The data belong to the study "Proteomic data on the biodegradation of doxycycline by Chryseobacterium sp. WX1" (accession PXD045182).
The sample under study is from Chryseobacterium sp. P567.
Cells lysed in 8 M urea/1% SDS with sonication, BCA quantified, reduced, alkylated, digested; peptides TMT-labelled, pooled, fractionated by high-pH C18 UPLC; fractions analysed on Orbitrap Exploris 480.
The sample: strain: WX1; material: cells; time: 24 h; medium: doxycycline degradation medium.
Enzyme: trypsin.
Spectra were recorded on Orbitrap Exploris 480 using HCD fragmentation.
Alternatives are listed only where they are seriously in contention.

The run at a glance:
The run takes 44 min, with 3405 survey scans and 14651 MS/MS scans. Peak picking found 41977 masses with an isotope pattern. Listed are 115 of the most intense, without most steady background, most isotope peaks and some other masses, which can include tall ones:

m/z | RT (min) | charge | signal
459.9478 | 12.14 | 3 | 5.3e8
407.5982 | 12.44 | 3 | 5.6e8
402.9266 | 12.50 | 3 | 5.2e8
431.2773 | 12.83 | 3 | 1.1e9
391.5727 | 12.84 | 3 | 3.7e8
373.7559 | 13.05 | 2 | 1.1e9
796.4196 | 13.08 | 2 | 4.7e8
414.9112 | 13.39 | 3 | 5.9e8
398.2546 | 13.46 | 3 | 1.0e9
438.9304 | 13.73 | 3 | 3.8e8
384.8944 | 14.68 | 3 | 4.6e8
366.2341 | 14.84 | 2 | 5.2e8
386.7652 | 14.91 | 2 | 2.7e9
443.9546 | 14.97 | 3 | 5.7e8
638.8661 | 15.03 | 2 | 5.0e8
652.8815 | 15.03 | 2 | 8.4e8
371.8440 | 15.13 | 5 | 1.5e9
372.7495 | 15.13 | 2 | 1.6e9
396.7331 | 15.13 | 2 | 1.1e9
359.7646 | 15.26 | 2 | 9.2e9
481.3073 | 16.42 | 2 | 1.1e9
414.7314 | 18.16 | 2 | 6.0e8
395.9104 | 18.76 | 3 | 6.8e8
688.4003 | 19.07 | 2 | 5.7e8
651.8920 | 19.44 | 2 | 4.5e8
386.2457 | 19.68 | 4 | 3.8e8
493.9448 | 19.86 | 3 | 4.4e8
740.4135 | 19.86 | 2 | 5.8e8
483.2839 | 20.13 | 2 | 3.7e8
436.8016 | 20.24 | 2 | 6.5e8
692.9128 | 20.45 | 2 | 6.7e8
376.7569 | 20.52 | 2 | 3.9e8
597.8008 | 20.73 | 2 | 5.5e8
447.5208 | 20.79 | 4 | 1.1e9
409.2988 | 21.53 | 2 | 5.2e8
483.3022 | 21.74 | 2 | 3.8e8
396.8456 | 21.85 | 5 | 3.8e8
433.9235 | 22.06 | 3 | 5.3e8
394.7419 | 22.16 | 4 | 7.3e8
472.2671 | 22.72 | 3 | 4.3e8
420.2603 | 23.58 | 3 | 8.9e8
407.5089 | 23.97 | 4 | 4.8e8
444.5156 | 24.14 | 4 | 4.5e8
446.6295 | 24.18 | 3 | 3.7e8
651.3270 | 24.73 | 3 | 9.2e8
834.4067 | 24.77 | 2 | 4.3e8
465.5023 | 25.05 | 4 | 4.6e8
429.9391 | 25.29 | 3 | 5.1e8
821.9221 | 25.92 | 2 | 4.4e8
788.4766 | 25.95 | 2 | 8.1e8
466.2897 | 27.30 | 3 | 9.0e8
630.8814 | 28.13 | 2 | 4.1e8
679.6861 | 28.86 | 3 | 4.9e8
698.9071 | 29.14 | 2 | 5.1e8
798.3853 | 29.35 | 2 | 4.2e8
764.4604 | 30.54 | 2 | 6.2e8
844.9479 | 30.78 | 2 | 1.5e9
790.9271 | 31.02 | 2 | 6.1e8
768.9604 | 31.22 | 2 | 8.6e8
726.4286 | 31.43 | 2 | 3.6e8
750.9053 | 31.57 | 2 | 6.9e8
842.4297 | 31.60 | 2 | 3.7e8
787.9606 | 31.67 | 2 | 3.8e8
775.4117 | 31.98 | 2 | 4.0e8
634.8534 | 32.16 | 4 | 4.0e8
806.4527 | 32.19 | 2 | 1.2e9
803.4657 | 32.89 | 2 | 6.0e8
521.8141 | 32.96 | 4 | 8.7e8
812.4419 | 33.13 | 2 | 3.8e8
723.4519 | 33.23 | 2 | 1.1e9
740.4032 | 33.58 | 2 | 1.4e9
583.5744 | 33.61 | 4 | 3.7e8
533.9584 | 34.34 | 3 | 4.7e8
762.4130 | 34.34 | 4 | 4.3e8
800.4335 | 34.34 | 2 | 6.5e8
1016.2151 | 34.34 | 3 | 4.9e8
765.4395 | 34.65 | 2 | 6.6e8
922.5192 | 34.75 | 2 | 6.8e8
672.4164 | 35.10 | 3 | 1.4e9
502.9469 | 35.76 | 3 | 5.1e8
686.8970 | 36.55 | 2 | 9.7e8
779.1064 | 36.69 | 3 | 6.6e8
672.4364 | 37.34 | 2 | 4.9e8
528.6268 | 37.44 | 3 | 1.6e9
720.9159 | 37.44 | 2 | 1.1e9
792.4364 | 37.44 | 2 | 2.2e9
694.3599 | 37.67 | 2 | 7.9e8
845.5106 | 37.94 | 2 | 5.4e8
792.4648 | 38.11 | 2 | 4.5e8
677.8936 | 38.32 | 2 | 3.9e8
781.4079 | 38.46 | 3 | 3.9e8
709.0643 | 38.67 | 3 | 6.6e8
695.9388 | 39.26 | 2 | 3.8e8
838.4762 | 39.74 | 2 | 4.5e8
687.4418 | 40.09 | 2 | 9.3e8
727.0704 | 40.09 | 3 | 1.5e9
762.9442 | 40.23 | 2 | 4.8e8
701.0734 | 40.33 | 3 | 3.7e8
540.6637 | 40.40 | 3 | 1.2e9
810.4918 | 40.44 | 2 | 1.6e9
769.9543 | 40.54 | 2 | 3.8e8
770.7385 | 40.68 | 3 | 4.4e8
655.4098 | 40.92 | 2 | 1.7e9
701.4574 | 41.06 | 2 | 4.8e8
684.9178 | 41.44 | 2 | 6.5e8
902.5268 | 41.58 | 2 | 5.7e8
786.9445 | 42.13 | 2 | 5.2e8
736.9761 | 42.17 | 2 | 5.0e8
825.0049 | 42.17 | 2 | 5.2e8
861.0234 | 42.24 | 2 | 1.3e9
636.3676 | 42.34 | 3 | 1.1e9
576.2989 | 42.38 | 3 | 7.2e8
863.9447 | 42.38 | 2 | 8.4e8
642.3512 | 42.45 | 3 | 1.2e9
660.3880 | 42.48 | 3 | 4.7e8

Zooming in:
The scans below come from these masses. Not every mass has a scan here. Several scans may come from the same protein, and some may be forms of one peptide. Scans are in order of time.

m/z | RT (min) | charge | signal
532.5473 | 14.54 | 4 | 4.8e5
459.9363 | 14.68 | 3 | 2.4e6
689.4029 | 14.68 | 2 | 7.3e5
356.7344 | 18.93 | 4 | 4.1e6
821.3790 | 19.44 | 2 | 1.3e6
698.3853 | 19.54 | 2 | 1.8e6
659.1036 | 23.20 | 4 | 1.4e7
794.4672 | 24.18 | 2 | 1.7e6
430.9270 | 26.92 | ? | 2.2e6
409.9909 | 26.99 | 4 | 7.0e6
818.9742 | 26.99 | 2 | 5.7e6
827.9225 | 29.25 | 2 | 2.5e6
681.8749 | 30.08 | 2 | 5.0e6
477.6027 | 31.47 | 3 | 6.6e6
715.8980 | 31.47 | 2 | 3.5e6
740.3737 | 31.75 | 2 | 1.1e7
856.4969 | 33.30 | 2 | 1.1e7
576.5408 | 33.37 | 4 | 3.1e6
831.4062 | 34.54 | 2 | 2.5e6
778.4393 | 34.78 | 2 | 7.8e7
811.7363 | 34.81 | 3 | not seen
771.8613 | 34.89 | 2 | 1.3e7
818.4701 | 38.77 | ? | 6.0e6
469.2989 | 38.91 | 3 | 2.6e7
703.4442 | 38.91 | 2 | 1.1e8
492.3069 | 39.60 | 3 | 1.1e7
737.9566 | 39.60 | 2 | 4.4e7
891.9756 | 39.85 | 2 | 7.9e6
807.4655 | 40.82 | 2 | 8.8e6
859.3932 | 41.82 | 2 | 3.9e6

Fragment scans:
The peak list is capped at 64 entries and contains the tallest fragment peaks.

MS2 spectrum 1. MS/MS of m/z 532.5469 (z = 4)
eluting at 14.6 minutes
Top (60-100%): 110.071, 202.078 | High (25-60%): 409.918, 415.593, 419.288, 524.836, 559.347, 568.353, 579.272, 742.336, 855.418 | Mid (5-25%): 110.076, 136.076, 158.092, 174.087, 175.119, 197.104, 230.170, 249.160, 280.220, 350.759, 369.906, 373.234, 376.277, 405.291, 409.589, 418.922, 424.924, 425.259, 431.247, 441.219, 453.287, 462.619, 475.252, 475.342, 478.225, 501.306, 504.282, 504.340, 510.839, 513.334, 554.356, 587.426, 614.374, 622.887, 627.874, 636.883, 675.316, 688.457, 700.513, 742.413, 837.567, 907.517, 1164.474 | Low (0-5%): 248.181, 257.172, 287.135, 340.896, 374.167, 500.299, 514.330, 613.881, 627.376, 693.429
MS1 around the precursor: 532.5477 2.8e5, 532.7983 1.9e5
Ions assigned: no assignments
Best match: no peptide assigned

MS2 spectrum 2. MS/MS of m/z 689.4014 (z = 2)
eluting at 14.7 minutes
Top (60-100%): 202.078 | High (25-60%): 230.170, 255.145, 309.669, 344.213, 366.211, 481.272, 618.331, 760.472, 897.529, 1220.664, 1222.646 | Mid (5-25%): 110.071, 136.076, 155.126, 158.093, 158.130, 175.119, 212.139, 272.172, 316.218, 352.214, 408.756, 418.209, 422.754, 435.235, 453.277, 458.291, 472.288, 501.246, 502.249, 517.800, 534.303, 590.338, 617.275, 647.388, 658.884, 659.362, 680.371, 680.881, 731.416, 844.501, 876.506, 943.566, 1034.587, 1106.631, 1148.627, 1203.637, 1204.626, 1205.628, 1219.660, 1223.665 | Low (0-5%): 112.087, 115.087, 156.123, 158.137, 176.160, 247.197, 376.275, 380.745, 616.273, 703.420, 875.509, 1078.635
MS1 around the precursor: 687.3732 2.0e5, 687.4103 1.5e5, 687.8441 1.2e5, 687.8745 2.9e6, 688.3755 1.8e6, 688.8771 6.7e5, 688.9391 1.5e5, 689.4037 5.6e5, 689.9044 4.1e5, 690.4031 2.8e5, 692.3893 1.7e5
Ions assigned:
y1 +R 175.12
y2 +P 272.17
y3 +Y 435.24
y4 +V 534.30
y5 +I 647.39
y6 +I 760.47
y7 +H 897.53
y8 +H 1034.59
y8^2 517.80
b1 +(tmt)-N 344.21
b2 +H 481.27
b3 +H 618.33
b4 +I 731.42
b4^2 366.21
b5 +I 844.50
b5^2 422.75
b6 +V 943.57
b6^2 472.29
b7 +Y 1106.63
y1-NH3 158.09
y2-NH3 255.15
y3-NH3 418.21
a1 316.22
a2 453.28
a3 590.34
a4 703.42
a7 1078.64
H immonium 110.07
R-NH3 immonium 112.09
Y immonium 136.08
cleaved tag 230.17
Best match: (tmt)-NHHIIVYPR (confident)

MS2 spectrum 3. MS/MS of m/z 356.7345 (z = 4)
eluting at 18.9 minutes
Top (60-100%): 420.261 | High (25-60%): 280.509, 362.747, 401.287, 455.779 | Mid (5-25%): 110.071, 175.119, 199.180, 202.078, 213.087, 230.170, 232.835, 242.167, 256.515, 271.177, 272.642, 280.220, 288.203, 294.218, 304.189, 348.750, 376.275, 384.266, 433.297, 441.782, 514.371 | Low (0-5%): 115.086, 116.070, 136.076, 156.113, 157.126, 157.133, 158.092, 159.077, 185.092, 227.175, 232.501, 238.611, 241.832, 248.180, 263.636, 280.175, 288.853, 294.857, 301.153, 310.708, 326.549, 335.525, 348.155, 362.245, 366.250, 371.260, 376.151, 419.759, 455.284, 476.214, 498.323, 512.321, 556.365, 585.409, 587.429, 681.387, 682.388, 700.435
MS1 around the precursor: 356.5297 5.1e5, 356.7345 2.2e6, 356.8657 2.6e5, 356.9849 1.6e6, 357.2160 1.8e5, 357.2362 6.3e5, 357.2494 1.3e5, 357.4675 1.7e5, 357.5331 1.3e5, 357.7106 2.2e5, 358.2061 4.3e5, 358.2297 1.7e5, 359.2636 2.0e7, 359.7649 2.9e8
Ions assigned:
y1 +R 175.12
y2 +I 288.20
y3 +L 401.29
y4 +I 514.37
y5 +A 585.41
y6 +D 700.44
b1 +(tmt)-K(tmt) 587.43
b1^2 294.22
b2^2 +H 362.75
b2^3 242.17
b3^2 +D 420.26
b3^3 280.51
b4^2 +A 455.78
b4^3 304.19
b5^2 +I 512.32
y1-NH3 158.09
y2-NH3 271.18
internal IL-CO 199.18
internal IL 227.18
H immonium 110.07
cleaved tag 230.17
Best match: (tmt)-K(tmt)HDAILIR (confident)

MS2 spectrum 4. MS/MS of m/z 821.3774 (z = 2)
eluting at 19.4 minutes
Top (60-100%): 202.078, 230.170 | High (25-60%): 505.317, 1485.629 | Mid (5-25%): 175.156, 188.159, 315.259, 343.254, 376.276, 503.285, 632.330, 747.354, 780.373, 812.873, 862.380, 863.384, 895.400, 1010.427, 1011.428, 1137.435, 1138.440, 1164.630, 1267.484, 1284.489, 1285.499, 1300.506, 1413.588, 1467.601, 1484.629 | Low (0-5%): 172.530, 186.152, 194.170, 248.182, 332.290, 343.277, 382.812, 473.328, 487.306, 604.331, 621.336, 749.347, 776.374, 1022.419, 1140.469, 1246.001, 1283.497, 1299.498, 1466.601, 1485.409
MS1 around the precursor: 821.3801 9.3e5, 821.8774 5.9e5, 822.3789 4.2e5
Ions assigned:
y1 +K(tmt) 376.28
y2 +E 505.32
y4 +C(cam)D 780.37
y5 +D 895.40
y6 +D 1010.43
y8 +C(cam)E 1299.50
b1 +(tmt)-L 343.25
b2 +C(cam) 503.29
b3 +E 632.33
b4 +D 747.35
b5 +D 862.38
b6 +C(cam) 1022.42
b7 +D 1137.44
y2-H2O 487.31
a1 315.26
a3 604.33
precursor-NH3^2 812.87
cleaved tag 230.17
y6 M+1 1011.43
Best match: (tmt)-LC(cam)EDDC(cam)DEK(tmt) (confident)

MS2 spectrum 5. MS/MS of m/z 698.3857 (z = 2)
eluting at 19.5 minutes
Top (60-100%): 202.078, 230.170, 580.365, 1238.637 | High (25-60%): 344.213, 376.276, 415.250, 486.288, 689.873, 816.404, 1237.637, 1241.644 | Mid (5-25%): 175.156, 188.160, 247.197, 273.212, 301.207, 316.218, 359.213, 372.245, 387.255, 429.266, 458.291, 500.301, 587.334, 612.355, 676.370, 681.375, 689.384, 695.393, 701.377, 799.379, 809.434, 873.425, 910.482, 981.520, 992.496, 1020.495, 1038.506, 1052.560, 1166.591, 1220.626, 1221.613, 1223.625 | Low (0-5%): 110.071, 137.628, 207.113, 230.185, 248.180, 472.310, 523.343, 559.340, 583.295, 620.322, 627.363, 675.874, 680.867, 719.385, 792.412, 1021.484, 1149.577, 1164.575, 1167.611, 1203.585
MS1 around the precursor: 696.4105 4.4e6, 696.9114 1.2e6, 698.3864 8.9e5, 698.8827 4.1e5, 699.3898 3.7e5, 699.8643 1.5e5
Ions assigned:
y1 +K(tmt) 376.28
y2 +F 523.34
y3 +G 580.37
y4 +N(deam) 695.39
y5 +N 809.43
y6 +T 910.48
y7 +A 981.52
y8 +A 1052.56
b1 +(tmt)-N 344.21
b2 +A 415.25
b3 +A 486.29
b4 +T 587.33
b5 +N 701.38
b6 +N(deam) 816.40
b7 +G 873.43
b8 +F 1020.50
y5-NH3 792.41
b6-NH3 799.38
a1 316.22
a2 387.26
a3 458.29
a4 559.34
a8 992.50
precursor-H2O^2 689.38
precursor-NH3^2 689.87
cleaved tag 230.17
Best match: (tmt)-NAATNN(deam)GFK(tmt) (confident)

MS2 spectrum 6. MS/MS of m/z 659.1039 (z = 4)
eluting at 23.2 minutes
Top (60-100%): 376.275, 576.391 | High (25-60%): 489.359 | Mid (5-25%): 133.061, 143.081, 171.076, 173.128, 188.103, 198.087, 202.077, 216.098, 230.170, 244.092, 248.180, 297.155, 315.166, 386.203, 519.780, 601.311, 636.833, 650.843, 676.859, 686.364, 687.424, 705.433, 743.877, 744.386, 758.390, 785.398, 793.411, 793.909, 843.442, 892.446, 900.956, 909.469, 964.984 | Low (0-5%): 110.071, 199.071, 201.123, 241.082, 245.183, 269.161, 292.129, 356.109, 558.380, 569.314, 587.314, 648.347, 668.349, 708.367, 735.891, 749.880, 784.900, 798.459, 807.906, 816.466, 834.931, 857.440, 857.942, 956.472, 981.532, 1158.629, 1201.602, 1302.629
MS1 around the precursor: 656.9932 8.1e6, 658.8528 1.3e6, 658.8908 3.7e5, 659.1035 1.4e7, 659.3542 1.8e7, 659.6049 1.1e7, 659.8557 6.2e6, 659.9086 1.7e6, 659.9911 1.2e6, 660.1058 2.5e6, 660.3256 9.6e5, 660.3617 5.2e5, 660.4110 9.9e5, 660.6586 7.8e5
Ions assigned:
y1 +K(tmt) 376.28
y2 +L 489.36
y2^2 245.18
y3 +S 576.39
y4 +E 705.43
b9 1158.63
b10^2 +H 648.35
b11^2 +G 676.86
b12^2 +Y 758.39
b13^2 +A 793.91
b14^2 +V 843.44
b15^2 +D 900.96
b16^2 +Q 964.98
y3-H2O 558.38
y4-H2O 687.42
y5-NH3 816.47
b11-NH3^2 668.35
b12-NH3^2 749.88
b13-H2O^2 784.90
b13-NH3^2 785.40
b14-NH3^2 834.93
b15-NH3^2 892.45
b16-NH3^2 956.47
internal TV-CO 173.13
internal SQ-CO 188.10
internal SQ-H2O 198.09
internal TV 201.12
internal SQ 216.10
internal DQ 244.09
internal GYA 292.13
H immonium 110.07
cleaved tag 230.17
Best match: (tmt)-NTVAITSQNHGYAVDQESLK(tmt) (confident)

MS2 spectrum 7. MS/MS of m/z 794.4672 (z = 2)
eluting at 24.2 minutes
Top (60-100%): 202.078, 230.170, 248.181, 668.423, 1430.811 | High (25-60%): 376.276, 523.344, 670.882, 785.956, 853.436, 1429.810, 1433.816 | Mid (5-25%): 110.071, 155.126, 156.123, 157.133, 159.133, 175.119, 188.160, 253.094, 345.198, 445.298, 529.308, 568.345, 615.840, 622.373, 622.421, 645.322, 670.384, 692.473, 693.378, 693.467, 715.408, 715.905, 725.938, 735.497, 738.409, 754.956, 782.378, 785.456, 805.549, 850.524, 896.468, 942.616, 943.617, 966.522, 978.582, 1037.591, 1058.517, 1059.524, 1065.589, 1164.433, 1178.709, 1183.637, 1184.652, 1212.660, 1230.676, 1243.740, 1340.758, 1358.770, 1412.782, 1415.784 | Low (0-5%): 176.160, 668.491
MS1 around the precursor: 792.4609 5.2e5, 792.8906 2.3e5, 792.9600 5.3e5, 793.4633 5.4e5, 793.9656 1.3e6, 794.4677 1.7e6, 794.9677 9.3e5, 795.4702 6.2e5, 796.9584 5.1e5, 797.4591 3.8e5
Ions assigned:
y1 +K(tmt) 376.28
y2 +F 523.34
y4 +LV 735.50
y5 +D 850.52
y6 +Q 978.58
y7^2 +K(tmt) 668.42
y8^2 +D 725.94
b2 +HD 253.09
b4 +K(tmt)Q 738.41
b5 +D 853.44
b6 +L 966.52
b7 +V 1065.59
b8 +F 1212.66
a7 1037.59
precursor-H2O^2 785.46
precursor-NH3^2 785.96
H immonium 110.07
cleaved tag 230.17
Best match: HDK(tmt)QDLVFK(tmt) (confident)

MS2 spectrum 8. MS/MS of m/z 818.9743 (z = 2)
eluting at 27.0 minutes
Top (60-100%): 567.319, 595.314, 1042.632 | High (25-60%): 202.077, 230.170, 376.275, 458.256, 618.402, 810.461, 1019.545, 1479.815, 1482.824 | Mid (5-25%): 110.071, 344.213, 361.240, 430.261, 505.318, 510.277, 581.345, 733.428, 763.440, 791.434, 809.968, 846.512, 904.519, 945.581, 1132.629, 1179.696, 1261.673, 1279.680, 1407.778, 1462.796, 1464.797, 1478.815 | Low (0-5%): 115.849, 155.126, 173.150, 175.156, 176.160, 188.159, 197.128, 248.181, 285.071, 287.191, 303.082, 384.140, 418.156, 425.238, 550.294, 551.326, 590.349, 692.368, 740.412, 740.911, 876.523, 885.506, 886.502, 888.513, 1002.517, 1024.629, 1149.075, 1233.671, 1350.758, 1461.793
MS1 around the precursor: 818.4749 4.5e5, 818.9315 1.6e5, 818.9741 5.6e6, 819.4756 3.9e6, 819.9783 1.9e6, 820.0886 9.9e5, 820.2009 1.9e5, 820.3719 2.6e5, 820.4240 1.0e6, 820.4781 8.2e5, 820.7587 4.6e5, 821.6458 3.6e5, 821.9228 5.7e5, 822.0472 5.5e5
Ions assigned:
y1 +K(tmt) 376.28
y2 +E 505.32
y3 +L 618.40
y4 +D 733.43
y5 +L 846.51
y6 +V 945.58
y7 +P 1042.63
y8 +H 1179.70
y8^2 590.35
y10 +GN 1350.76
b1 +(tmt)-G 287.19
b2 +G 344.21
b3 +N 458.26
b4 +H 595.31
b5 +P 692.37
b6 +V 791.43
b7 +L 904.52
b8 +D 1019.55
b8^2 510.28
b9 +L 1132.63
b10 +E 1261.67
y7-H2O 1024.63
y8-H2O^2 581.35
b7-H2O 886.50
b8-NH3 1002.52
a3 430.26
a4 567.32
a6 763.44
a7 876.52
a10 1233.67
precursor-H2O^2 809.97
precursor-NH3^2 810.46
internal PV 197.13
internal PVLD 425.24
H immonium 110.07
cleaved tag 230.17
Best match: (tmt)-GGNHPVLDLEK(tmt) (confident)

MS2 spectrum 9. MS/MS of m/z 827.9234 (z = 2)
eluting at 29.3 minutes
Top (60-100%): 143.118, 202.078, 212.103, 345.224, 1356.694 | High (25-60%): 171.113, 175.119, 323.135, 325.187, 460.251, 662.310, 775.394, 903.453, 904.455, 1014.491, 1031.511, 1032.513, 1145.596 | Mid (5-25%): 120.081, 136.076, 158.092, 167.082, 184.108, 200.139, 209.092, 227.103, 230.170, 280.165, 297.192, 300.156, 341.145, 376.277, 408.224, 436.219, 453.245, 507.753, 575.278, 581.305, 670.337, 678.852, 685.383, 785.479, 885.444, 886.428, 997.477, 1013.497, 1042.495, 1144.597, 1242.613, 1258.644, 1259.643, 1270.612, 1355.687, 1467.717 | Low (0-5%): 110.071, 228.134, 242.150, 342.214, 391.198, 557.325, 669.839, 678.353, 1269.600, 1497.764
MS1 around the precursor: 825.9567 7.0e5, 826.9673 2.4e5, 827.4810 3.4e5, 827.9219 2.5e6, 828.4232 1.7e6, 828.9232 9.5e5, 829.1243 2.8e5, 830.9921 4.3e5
Ions assigned:
y1 +R 175.12
y3 +GL 345.22
y4 +D 460.25
y5 +D 575.28
y6 +S 662.31
y7 +L 775.39
y8 +Q 903.45
y9 +Q 1031.51
y10 +I 1144.60
y11 +N 1258.64
y12 +P 1355.69
y12^2 678.35
b2 +AV 171.11
b3 +E 300.16
y1-NH3 158.09
y8-H2O 885.44
y8-NH3 886.43
y9-H2O 1013.50
y9-NH3 1014.49
y12-NH3^2 669.84
y13-NH3 1467.72
a2 143.12
internal PN-CO 184.11
internal NI-CO 200.14
internal EP-H2O 209.09
internal PN 212.10
internal EP 227.10
internal NI 228.13
internal IQ 242.15
internal EPN-H2O 323.14
internal PNI 325.19
internal EPN 341.15
internal PNIQ 453.25
internal PNIQQ 581.31
y12-NH3^2 M+1 670.34
y8 M+1 904.46
y9 M+1 1032.51
y10 M+1 1145.60
Best match: AVEPNIQQLSDDGLR (confident)

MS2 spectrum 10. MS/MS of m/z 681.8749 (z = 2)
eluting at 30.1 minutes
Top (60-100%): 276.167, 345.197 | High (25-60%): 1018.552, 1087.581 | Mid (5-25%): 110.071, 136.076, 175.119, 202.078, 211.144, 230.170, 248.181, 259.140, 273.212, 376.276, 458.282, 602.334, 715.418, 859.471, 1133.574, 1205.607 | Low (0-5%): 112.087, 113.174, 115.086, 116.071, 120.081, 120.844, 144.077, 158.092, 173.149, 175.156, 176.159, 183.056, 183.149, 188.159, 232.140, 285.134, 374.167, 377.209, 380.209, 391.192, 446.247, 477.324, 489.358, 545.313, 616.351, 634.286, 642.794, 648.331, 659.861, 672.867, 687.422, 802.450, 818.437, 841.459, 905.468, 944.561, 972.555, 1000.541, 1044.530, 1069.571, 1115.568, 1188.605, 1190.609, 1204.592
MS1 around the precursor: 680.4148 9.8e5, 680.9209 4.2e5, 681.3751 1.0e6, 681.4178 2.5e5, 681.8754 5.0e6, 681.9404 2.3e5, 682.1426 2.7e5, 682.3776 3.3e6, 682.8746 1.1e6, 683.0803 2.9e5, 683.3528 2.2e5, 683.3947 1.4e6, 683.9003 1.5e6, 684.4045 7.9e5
Ions assigned:
y1 +R 175.12
y2 +T 276.17
y3 +D 391.19
y6 +SGI 648.33
y8 +GI 818.44
y9 +S 905.47
y10 +L 1018.55
b1 +(tmt)-N(deam) 345.20
b2 +L 458.28
b3 +S 545.31
b4 +G 602.33
b5 +I 715.42
b6 +S 802.45
b7 +G 859.47
b8 +I 972.56
b9 +D 1087.58
y1-NH3 158.09
y2-NH3 259.14
y3-NH3 374.17
y10-H2O 1000.54
b7-H2O 841.46
b9-H2O 1069.57
a5 687.42
a8 944.56
precursor-H2O^2 672.87
R-NH3 immonium 112.09
cleaved tag 230.17
Best match: (tmt)-N(deam)LSGISGIDTR (confident)

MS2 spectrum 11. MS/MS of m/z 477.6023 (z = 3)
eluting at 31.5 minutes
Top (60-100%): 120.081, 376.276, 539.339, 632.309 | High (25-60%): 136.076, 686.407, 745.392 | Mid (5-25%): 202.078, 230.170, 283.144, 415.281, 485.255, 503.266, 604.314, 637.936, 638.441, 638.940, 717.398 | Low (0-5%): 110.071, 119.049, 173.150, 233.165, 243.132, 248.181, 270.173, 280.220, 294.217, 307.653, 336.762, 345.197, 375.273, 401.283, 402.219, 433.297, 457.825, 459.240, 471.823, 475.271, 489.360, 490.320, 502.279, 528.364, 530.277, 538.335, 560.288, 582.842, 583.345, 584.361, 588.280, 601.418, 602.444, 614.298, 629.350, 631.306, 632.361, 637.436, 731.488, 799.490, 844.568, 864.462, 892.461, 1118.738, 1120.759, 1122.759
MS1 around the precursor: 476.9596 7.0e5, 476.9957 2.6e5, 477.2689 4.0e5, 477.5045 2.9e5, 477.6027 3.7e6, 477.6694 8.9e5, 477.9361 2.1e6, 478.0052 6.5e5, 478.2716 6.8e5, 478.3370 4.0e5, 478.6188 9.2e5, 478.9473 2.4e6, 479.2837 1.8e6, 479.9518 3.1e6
Ions assigned:
y1 +K(tmt) 376.28
y2 +Y 539.34
y2^2 270.17
y3 +F 686.41
y4 +I 799.49
b1 +(tmt)-D 345.20
b2 +G 402.22
b3 +T 503.27
b4 +E 632.31
b5 +I 745.39
b6 +F 892.46
b3-H2O 485.26
b4-H2O 614.30
a3 475.27
a4 604.31
a5 717.40
a6 864.46
internal EI 243.13
F immonium 120.08
Y immonium 136.08
cleaved tag 230.17
Best match: (tmt)-DGTEIFYK(tmt) (confident)

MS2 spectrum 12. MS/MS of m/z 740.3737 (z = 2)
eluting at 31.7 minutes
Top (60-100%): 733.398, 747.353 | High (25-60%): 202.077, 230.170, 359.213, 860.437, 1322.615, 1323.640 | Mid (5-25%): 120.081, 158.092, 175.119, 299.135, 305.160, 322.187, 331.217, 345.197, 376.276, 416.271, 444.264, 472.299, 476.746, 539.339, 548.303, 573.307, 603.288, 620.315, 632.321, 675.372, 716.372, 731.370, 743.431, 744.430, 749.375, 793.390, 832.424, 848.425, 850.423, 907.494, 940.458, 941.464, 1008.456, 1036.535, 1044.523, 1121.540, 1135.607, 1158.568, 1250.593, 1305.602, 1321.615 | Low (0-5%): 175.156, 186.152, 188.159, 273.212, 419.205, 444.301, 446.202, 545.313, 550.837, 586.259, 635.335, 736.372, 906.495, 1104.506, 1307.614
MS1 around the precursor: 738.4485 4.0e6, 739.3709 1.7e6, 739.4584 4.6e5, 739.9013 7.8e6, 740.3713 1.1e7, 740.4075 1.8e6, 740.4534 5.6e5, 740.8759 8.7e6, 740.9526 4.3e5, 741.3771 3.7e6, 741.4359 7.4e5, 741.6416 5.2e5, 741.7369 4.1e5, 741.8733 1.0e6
Ions assigned:
y1 +R 175.12
y2 +F 322.19
y5 +PSN 620.32
y6 +L 733.40
y7 +D 848.43
y8 +C(cam) 1008.46
y9 +L 1121.54
b1 +(tmt)-E 359.21
b2 +L 472.30
b3 +C(cam) 632.32
b4 +D 747.35
b5 +L 860.44
b7 +PS 1044.52
b8 +N 1158.57
y1-NH3 158.09
y2-NH3 305.16
y3-NH3 419.21
y5-NH3 603.29
y6-NH3 716.37
y9-NH3 1104.51
a1 331.22
a2 444.30
precursor-H2O^2 731.37
internal PSN 299.14
internal PSNF 446.20
F immonium 120.08
cleaved tag 230.17
Best match: (tmt)-ELC(cam)DLPSNFR (confident)

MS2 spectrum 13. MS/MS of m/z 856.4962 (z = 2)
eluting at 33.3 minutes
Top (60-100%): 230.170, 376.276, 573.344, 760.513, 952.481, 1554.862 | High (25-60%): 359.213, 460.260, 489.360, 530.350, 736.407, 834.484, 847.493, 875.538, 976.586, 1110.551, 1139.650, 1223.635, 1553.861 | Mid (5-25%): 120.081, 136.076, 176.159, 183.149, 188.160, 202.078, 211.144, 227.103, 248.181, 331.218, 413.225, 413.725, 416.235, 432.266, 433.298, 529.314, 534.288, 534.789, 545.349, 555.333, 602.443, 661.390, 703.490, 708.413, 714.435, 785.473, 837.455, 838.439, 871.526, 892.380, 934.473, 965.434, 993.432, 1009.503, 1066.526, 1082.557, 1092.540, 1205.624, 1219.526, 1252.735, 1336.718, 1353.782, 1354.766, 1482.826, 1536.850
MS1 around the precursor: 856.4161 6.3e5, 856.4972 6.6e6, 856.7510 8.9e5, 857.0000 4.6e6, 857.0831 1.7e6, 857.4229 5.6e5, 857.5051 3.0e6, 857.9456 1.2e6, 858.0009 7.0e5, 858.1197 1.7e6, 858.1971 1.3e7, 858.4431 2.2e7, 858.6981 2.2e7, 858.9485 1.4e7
Ions assigned:
y1 +K(tmt) 376.28
y2 +I 489.36
y3 +L 602.44
y4 +T 703.49
y5 +G 760.51
y6 +D 875.54
y7 +T 976.59
y8 +Y 1139.65
y9 +L 1252.74
y10 +T 1353.78
b1 +(tmt)-E 359.21
b2 +T 460.26
b3 +L 573.34
b4 +Y 736.41
b5 +T 837.46
b6 +D 952.48
b7 +G 1009.50
b8 +T 1110.55
b9 +L 1223.64
b10 +I 1336.72
b3-H2O 555.33
b6-H2O 934.47
b8-H2O 1092.54
b9-H2O 1205.62
a1 331.22
a2 432.27
a3 545.35
a4 708.41
a8 1082.56
precursor-H2O^2 847.49
Y immonium 136.08
cleaved tag 230.17
Best match: (tmt)-ETLYTDGTLIK(tmt) (confident)

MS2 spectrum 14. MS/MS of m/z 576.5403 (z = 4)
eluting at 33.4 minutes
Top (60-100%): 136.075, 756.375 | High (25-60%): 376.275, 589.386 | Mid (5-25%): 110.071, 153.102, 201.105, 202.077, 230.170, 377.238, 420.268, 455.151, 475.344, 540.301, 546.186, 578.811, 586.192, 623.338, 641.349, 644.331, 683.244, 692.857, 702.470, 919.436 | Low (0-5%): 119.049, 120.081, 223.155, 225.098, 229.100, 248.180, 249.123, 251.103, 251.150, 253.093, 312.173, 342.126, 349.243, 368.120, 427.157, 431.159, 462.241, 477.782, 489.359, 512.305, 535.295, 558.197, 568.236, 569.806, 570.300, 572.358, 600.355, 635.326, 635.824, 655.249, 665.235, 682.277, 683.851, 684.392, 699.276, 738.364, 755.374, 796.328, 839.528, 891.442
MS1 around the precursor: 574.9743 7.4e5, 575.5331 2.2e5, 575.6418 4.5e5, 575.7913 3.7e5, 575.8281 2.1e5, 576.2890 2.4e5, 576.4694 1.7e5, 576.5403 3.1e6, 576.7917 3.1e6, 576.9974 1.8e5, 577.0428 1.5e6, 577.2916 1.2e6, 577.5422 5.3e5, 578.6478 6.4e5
Ions assigned:
y1 +K(tmt) 376.28
y2 +V 475.34
y3 +N 589.39
y4 +I 702.47
y5 +H 839.53
y5^2 420.27
y6^2 +D 477.78
y7^2 +D 535.30
y8^2 +S 578.81
y9^2 +M 644.33
y10^2 +P 692.86
y10^3 462.24
b1 +(tmt)-F 377.24
b2 +Y 540.30
b3 +T 641.35
b4 +D 756.38
b5 +Y 919.44
y3-NH3 572.36
y8-H2O^2 569.81
y8-NH3^2 570.30
y9-H2O^2 635.33
y9-NH3^2 635.82
y10-H2O^2 683.85
b3-H2O 623.34
b4-H2O 738.36
a1 349.24
a2 512.31
a5 891.44
internal PM-CO 201.11
internal HI-CO 223.16
internal DH-CO 225.10
internal PM 229.10
internal HI 251.15
internal DH 253.09
internal DDH 368.12
internal PMSD 431.16
internal SDDH 455.15
internal PMSDD 546.19
internal PMSDDH 683.24
H immonium 110.07
F immonium 120.08
Y immonium 136.08
cleaved tag 230.17
Best match: (tmt)-FYTDYPMSDDHINVK(tmt) (confident)

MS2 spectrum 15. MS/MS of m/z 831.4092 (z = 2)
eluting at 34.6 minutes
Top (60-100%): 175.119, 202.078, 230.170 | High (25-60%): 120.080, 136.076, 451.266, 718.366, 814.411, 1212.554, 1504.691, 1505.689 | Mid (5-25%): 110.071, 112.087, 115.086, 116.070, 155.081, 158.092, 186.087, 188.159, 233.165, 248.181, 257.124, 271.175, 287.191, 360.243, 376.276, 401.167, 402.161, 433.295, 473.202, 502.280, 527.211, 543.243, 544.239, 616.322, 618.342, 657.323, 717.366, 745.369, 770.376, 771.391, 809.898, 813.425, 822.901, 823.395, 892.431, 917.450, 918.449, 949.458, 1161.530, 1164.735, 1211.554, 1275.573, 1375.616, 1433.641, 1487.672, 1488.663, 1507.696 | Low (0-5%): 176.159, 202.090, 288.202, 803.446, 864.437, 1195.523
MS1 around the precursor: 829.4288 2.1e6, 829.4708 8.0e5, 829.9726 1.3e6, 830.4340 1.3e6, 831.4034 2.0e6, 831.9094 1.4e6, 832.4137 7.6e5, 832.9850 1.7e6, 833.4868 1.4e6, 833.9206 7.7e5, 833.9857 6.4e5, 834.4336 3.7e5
Ions assigned:
y1 +R 175.12
y2 +L 288.20
y3 +Y 451.27
y6 +GFD 770.38
y7 +F 917.45
y11 1375.62
b1 +(tmt)-G 287.19
b3 +TN 502.28
b4 +N 616.32
b5 +E 745.37
b6 +F 892.43
b7 +G 949.46
b9 +FD 1211.55
b11 +YL 1487.67
y1-NH3 158.09
y2-NH3 271.18
a2 360.24
a5 717.37
a6 864.44
precursor-NH3^2 822.90
R-NH3 immonium 112.09
F immonium 120.08
Y immonium 136.08
cleaved tag 230.17
y7 M+1 918.45
b11 M+1 1488.66
Best match: (tmt)-GTNNEFGFDYLR (confident)

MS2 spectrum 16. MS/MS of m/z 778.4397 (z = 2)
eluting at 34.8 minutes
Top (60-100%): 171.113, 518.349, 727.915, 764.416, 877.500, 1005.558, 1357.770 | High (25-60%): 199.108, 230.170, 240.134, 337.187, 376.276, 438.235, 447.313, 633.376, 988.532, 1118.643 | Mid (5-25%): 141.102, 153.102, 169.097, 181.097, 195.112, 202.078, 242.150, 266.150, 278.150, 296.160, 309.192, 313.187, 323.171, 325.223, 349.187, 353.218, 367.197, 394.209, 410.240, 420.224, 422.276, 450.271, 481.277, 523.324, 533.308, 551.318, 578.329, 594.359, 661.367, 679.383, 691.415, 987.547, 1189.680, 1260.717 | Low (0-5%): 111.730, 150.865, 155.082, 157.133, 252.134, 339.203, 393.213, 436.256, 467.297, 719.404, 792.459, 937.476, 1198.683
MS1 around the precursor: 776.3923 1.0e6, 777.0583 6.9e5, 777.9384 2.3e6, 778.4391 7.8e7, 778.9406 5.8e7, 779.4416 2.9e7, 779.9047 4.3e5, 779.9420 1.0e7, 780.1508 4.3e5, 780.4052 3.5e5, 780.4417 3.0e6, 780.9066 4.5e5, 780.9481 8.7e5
Ions assigned:
y1 +K(tmt) 376.28
y2 +A 447.31
y3 +A 518.35
y4 +D 633.38
y5 +M 764.42
y6 +L 877.50
y7 +Q 1005.56
y8 +I 1118.64
y9 +A 1189.68
y10 +A 1260.72
y11 +P 1357.77
y12^2 +P 727.92
b2 +TP 199.11
b3 +P 296.16
b4 +A 367.20
b5 +A 438.24
b6 +I 551.32
b7 +Q 679.38
b8 +L 792.46
y7-H2O 987.55
y7-NH3 988.53
y12-NH3^2 719.40
b2-H2O 181.10
b3-H2O 278.15
b4-H2O 349.19
b5-H2O 420.22
b6-H2O 533.31
b7-H2O 661.37
a2 171.11
a4 339.20
a5 410.24
a6 523.32
internal PA-CO 141.10
internal PA 169.10
internal PP 195.11
internal PAA 240.13
internal IQ 242.15
internal PPA 266.15
internal AIQ 313.19
internal PPAA 337.19
internal PAAI 353.22
internal PPAAI 450.27
internal PAAIQ 481.28
internal PPAAIQ 578.33
internal PAAIQL 594.36
cleaved tag 230.17
Best match: TPPAAIQLMDAAK(tmt) (confident)

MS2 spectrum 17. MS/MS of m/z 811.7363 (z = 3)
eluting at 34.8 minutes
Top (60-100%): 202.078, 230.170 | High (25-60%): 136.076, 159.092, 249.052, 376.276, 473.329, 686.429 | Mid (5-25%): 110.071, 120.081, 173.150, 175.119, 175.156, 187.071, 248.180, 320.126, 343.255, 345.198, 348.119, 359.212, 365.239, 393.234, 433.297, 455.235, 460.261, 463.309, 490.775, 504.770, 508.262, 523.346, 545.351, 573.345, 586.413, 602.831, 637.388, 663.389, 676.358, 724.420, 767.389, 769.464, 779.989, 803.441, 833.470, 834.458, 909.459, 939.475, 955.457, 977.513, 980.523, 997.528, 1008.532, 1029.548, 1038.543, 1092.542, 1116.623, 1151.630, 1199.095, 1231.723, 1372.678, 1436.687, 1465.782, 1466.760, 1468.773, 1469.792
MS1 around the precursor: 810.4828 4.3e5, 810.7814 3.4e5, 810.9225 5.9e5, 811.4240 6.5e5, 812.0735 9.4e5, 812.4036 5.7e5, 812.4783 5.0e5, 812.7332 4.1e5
Ions assigned:
y1 +K(tmt) 376.28
y2 +F 523.35
y3 +N 637.39
y4 +S 724.42
y6 +WS 997.53
b1 +(tmt)-E 359.21
b2 +T 460.26
b3 +I 573.35
b4 +L 686.43
b5 +M(ox) 833.47
b7 +GS 977.51
b8 +D 1092.54
b12 1436.69
b5-CH4SO 769.46
b12-CH4SO 1372.68
a3 545.35
F immonium 120.08
W immonium 159.09
cleaved tag 230.17
Best match: (tmt)-ETILM(ox)GSDTGGEWSSNFK(tmt) (confident)
Probable second peptide in the scan: (tmt)-YPNYTAVIPK(tmt), 2+, precursor 812.48. Ions: y2 473.33, y3 586.41, b4 767.39, b6 939.48, b7 1038.54, b8 1151.63, y9 1231.72

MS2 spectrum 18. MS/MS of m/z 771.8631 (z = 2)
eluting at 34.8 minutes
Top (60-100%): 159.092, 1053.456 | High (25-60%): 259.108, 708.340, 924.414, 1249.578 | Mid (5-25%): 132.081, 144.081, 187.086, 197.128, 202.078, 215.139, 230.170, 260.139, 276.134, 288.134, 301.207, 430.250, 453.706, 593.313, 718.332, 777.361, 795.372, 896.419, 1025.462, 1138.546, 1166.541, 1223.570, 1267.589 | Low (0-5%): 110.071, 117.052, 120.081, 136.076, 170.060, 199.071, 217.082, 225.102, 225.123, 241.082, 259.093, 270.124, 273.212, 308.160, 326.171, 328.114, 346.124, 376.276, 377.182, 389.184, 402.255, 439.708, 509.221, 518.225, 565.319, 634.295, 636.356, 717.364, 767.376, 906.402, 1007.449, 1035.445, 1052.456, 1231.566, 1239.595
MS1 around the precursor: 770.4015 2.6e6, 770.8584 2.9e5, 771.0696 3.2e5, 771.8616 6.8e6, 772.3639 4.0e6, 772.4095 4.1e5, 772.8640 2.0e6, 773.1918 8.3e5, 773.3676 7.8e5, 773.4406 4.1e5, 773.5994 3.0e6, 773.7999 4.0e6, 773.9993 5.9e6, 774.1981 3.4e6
Ions assigned:
y2 +WA 276.13
y3 +T 377.18
b1 +(tmt)-A 301.21
b2 +E 430.25
b3 +Y 593.31
b4 +D 708.34
b5 +S 795.37
b6 +E 924.41
b7 +E 1053.46
b8 +L 1166.54
b9 +T 1267.59
b5-H2O 777.36
b6-H2O 906.40
b7-H2O 1035.45
b9-H2O 1249.58
a1 273.21
a2 402.26
a3 565.32
a5 767.38
a6 896.42
a7 1025.46
a8 1138.55
a9 1239.60
internal LT-H2O 197.13
internal SE-H2O 199.07
internal LT 215.14
internal SE 217.08
internal EE-H2O 241.08
internal EE 259.09
internal TW-CO 260.14
internal TW-H2O 270.12
internal TW 288.13
internal SEE-H2O 328.11
internal SEE 346.12
Y immonium 136.08
W immonium 159.09
cleaved tag 230.17
Best match: (tmt)-AEYDSEELTWA (confident)

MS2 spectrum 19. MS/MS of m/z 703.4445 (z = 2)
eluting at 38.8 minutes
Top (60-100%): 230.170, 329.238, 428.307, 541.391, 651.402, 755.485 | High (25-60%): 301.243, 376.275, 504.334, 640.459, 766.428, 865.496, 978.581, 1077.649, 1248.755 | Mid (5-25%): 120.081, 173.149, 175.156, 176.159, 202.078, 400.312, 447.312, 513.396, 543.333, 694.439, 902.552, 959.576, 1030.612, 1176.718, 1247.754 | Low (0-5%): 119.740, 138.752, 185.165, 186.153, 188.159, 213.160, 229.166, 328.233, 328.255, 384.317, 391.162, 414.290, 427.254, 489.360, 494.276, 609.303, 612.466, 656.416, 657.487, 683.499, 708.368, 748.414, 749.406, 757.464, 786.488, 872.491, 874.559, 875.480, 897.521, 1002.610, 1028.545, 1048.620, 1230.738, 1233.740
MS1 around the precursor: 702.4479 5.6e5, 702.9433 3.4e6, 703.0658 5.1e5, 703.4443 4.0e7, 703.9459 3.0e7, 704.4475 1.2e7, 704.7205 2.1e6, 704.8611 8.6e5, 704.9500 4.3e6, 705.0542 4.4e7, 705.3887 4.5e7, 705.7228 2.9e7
Ions assigned:
y1 +K(tmt) 376.28
y2 +A 447.31
y3 +G 504.33
y4 +F 651.40
y5 +D 766.43
y6 +V 865.50
y7 +L 978.58
y8 +V 1077.65
b1 +(tmt)-V 329.24
b2 +V 428.31
b3 +L 541.39
b4 +V 640.46
b5 +D 755.49
b6 +F 902.55
b7 +G 959.58
b8 +A 1030.61
y5-H2O 748.41
y5-NH3 749.41
a1 301.24
a2 400.31
a3 513.40
a4 612.47
a6 874.56
precursor-H2O^2 694.44
internal VL-CO 185.17
internal VL 213.16
internal DFGA 391.16
internal VLVD 427.25
F immonium 120.08
cleaved tag 230.17
Best match: (tmt)-VVLVDFGAK(tmt) (confident)

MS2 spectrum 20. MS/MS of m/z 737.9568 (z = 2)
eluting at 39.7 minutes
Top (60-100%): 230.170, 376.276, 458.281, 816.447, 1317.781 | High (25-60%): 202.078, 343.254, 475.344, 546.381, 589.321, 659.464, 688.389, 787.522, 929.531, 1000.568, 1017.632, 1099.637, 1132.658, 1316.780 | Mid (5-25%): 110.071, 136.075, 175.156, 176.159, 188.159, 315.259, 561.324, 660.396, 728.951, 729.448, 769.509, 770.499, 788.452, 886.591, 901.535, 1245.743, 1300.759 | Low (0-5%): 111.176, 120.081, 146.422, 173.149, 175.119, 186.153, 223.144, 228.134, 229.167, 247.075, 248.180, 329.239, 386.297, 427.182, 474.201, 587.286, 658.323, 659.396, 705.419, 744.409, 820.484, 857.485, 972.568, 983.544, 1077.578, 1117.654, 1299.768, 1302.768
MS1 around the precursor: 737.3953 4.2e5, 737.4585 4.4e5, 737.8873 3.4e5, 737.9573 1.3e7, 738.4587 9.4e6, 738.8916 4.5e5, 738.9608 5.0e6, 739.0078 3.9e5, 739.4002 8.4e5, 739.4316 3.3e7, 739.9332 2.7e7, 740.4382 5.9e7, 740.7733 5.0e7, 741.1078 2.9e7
Ions assigned:
y1 +K(tmt) 376.28
y2 +V 475.34
y3 +A 546.38
y4 +L 659.46
y5 +Q 787.52
y6 +V 886.59
y7 +M 1017.63
y8 +D 1132.66
b1 +(tmt)-L 343.25
b2 +D 458.28
b3 +M 589.32
b4 +V 688.39
b5 +Q 816.45
b6 +L 929.53
b7 +A 1000.57
b8 +V 1099.64
y5-NH3 770.50
b7-NH3 983.54
a1 315.26
a3 561.32
a4 660.40
a5 788.45
a6 901.54
a7 972.57
precursor-H2O^2 728.95
precursor-NH3^2 729.45
internal VQ 228.13
internal DM 247.08
internal DMVQ 474.20
cleaved tag 230.17
Best match: (tmt)-LDMVQLAVK(tmt) (confident)

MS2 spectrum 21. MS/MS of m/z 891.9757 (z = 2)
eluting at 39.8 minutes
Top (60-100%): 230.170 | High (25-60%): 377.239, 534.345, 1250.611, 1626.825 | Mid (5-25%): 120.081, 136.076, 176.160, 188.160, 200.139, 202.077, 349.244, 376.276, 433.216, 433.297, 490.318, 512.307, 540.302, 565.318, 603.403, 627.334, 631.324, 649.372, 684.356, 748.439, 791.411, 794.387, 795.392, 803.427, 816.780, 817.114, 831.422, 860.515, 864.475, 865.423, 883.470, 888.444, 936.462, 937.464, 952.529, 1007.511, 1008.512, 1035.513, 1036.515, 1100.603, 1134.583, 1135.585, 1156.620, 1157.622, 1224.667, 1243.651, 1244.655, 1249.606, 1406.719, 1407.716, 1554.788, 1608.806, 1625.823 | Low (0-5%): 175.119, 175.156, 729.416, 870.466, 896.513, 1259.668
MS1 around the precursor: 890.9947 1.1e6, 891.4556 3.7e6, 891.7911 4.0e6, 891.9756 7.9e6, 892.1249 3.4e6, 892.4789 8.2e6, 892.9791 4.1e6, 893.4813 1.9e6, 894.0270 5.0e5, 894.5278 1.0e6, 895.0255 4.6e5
Ions assigned:
y1 +K(tmt) 376.28
y2 +G 433.30
y3 +T 534.35
y4 +D 649.37
y5 +V 748.44
y7 +GF 952.53
y9 +GF 1156.62
y10 +S 1243.65
y11 +Y 1406.72
b1 +(tmt)-F 377.24
b2 +Y 540.30
b3 +S 627.33
b4 +G 684.36
b5 +F 831.42
b6 +G 888.44
b7 +F 1035.51
b8 +V 1134.58
b9 +D 1249.61
a1 349.24
a2 512.31
a5 803.43
precursor-NH3^2 883.47
F immonium 120.08
Y immonium 136.08
cleaved tag 230.17
Best match: (tmt)-FYSGFGFVDTGK(tmt) (confident)

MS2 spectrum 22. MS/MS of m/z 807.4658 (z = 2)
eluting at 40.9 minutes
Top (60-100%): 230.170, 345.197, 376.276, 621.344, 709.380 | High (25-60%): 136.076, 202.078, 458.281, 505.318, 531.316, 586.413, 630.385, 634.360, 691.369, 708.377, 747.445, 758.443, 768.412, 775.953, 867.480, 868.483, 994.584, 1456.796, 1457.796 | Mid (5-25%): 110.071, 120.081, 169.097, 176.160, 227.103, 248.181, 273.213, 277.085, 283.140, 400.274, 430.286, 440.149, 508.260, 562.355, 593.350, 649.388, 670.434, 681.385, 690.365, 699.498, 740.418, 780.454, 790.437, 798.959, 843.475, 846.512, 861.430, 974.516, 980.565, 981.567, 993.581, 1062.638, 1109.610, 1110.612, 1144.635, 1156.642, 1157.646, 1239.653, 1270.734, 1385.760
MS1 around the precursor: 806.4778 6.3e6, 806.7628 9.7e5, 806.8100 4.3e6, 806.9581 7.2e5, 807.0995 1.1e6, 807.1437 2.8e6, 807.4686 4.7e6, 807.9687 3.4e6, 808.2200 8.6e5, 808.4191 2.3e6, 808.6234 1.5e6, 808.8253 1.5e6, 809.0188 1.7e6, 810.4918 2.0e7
Ions assigned:
y1 +K(tmt) 376.28
y2 +E 505.32
y3 +E 634.36
y4 +I 747.45
y5 +V 846.51
y6 +F 993.58
y7 +Y 1156.64
b1 +(tmt)-D 345.20
b2 +L 458.28
b3 +Y 621.34
b4 +F 768.41
b5 +V 867.48
b6 +I 980.57
b7 +E 1109.61
a2 430.29
a3 593.35
a4 740.42
F immonium 120.08
Y immonium 136.08
cleaved tag 230.17
b5 M+1 868.48
b6 M+1 981.57
Best match: (tmt)-DLYFVIEEK(tmt) (confident)

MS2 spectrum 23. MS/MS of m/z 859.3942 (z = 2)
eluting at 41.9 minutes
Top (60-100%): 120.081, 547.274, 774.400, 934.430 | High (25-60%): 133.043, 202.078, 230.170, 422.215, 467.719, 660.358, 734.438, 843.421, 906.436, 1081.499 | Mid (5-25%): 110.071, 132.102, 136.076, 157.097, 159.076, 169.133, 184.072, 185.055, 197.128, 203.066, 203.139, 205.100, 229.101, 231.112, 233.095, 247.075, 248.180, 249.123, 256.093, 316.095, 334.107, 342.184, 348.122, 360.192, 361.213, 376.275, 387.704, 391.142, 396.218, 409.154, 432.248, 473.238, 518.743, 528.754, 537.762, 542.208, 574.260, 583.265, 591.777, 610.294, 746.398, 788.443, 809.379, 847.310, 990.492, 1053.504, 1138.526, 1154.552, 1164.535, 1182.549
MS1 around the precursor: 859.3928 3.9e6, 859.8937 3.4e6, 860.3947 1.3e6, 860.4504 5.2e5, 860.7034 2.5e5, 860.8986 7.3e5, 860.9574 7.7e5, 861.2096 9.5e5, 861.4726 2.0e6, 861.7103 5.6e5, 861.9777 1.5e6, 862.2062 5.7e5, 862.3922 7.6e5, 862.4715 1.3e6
Ions assigned:
y1 +L 132.10
y2 +A 203.14
b1 +(tmt)-M 361.21
b2 +A 432.25
b3 +D 547.27
b4 +L 660.36
b5 +N 774.40
b6 +C(cam) 934.43
b7 +F 1081.50
b8 +T 1182.55
b8-H2O 1164.54
a6 906.44
a7 1053.50
a8 1154.55
internal SA 159.08
internal DS-H2O 185.06
internal DS 203.07
internal TM-CO 205.10
internal FT-H2O 231.11
internal TM 233.10
internal MD 247.08
internal FT 249.12
internal MDS-H2O 316.10
internal MDS 334.11
internal TMD 348.12
internal C(cam)FT-H2O 391.14
internal C(cam)FT 409.15
F immonium 120.08
C(cam) immonium 133.04
cleaved tag 230.17
Best match: (tmt)-MADLNC(cam)FTMDSAL (confident)

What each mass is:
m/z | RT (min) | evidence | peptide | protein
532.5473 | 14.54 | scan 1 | unlabelled | -
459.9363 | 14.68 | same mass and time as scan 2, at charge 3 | (tmt)-NHHIIVYPR | nadD
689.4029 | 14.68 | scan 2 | (tmt)-NHHIIVYPR | nadD
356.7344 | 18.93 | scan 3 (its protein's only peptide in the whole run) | (tmt)-K(tmt)HDAILIR | T9SS type A sorting domain-containing protein (A0A411DMB6) (rests on one peptide)
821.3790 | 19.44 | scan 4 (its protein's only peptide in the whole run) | (tmt)-LC(cam)EDDC(cam)DEK(tmt) | Transcriptional regulator (A0A411DNN9) (rests on one peptide)
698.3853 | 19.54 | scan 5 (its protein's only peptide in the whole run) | (tmt)-NAATNN(deam)GFK(tmt) | Class I SAM-dependent methyltransferase (A0A411DLY7) (rests on one peptide)
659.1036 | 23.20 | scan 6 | (tmt)-NTVAITSQNHGYAVDQESLK(tmt) | carA
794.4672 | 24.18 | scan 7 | HDK(tmt)QDLVFK(tmt) | secA
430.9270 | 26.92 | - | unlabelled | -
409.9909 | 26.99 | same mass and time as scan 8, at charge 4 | (tmt)-GGNHPVLDLEK(tmt) | carA
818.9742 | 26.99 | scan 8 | (tmt)-GGNHPVLDLEK(tmt) | carA
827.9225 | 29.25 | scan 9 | AVEPNIQQLSDDGLR | secA
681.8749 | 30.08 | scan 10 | (tmt)-N(deam)LSGISGIDTR | carA
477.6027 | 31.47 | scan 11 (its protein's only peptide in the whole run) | (tmt)-DGTEIFYK(tmt) | Alpha/beta hydrolase (A0AAJ1R0Y1) (rests on one peptide)
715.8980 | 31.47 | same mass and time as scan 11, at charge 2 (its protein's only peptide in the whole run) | (tmt)-DGTEIFYK(tmt) | Alpha/beta hydrolase (A0AAJ1R0Y1) (rests on one peptide)
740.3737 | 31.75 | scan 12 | (tmt)-ELC(cam)DLPSNFR | carA
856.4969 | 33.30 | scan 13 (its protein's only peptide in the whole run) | (tmt)-ETLYTDGTLIK(tmt) | MFS transporter (A0AAD1DTL6) (rests on one peptide)
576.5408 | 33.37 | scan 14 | (tmt)-FYTDYPMSDDHINVK(tmt) | Exonuclease domain-containing protein (A0AAD0Z3X7)
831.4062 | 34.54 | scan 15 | (tmt)-GTNNEFGFDYLR | secA
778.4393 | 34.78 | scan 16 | TPPAAIQLMDAAK(tmt) | rplK
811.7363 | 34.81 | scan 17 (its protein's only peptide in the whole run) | (tmt)-ETILM(ox)GSDTGGEWSSNFK(tmt) | VOC family protein (A0A411DIH7) (rests on one peptide)
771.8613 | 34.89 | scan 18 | (tmt)-AEYDSEELTWA | Exonuclease domain-containing protein (A0AAD0Z3X7)
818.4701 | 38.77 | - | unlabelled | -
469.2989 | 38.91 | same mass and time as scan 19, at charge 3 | (tmt)-VVLVDFGAK(tmt) | carA
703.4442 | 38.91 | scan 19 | (tmt)-VVLVDFGAK(tmt) | carA
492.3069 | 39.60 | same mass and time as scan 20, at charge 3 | (tmt)-LDMVQLAVK(tmt) | nadD
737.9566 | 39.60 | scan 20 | (tmt)-LDMVQLAVK(tmt) | nadD
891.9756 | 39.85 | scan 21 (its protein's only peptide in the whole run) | (tmt)-FYSGFGFVDTGK(tmt) | GNAT family N-acetyltransferase (A0A411DSB5) (rests on one peptide)
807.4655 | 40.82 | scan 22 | (tmt)-DLYFVIEEK(tmt) | secA
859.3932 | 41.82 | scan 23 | (tmt)-MADLNC(cam)FTMDSAL | rplK

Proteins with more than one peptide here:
- Scans 2 and 20: 2 peptides of Probable nicotinate-nucleotide adenylyltransferase (nadD, A0A411DNJ2, Chryseobacterium indologenes). These scans cover residues 57-65 and 125-133 of its 194 residues.
- Scans 6, 8, 10, 12 and 19: 5 peptides of Carbamoyl phosphate synthase small chain (carA, A0A411DL19, Chryseobacterium indologenes). These scans cover residues 82-91, 104-114, 172-180 and 269-299 of its 360 residues.
- Scans 7, 9, 15 and 22: 4 peptides of Protein translocase subunit SecA (secA, A0A411DSH7, Chryseobacterium indologenes). These scans cover residues 32-46, 269-280, 417-425 and 603-611 of its 1024 residues.
- Scans 14 and 18: 2 peptides of Exonuclease domain-containing protein (EG352_19355, A0AAD0Z3X7, Chryseobacterium indologenes). These scans cover residues 90-100 and 117-131 of its 183 residues.
- Scans 16 and 23: 2 peptides of Large ribosomal subunit protein uL11 (rplK, A0A411DI42, Chryseobacterium indologenes). These scans cover residues 72-84 and 113-125 of its 147 residues.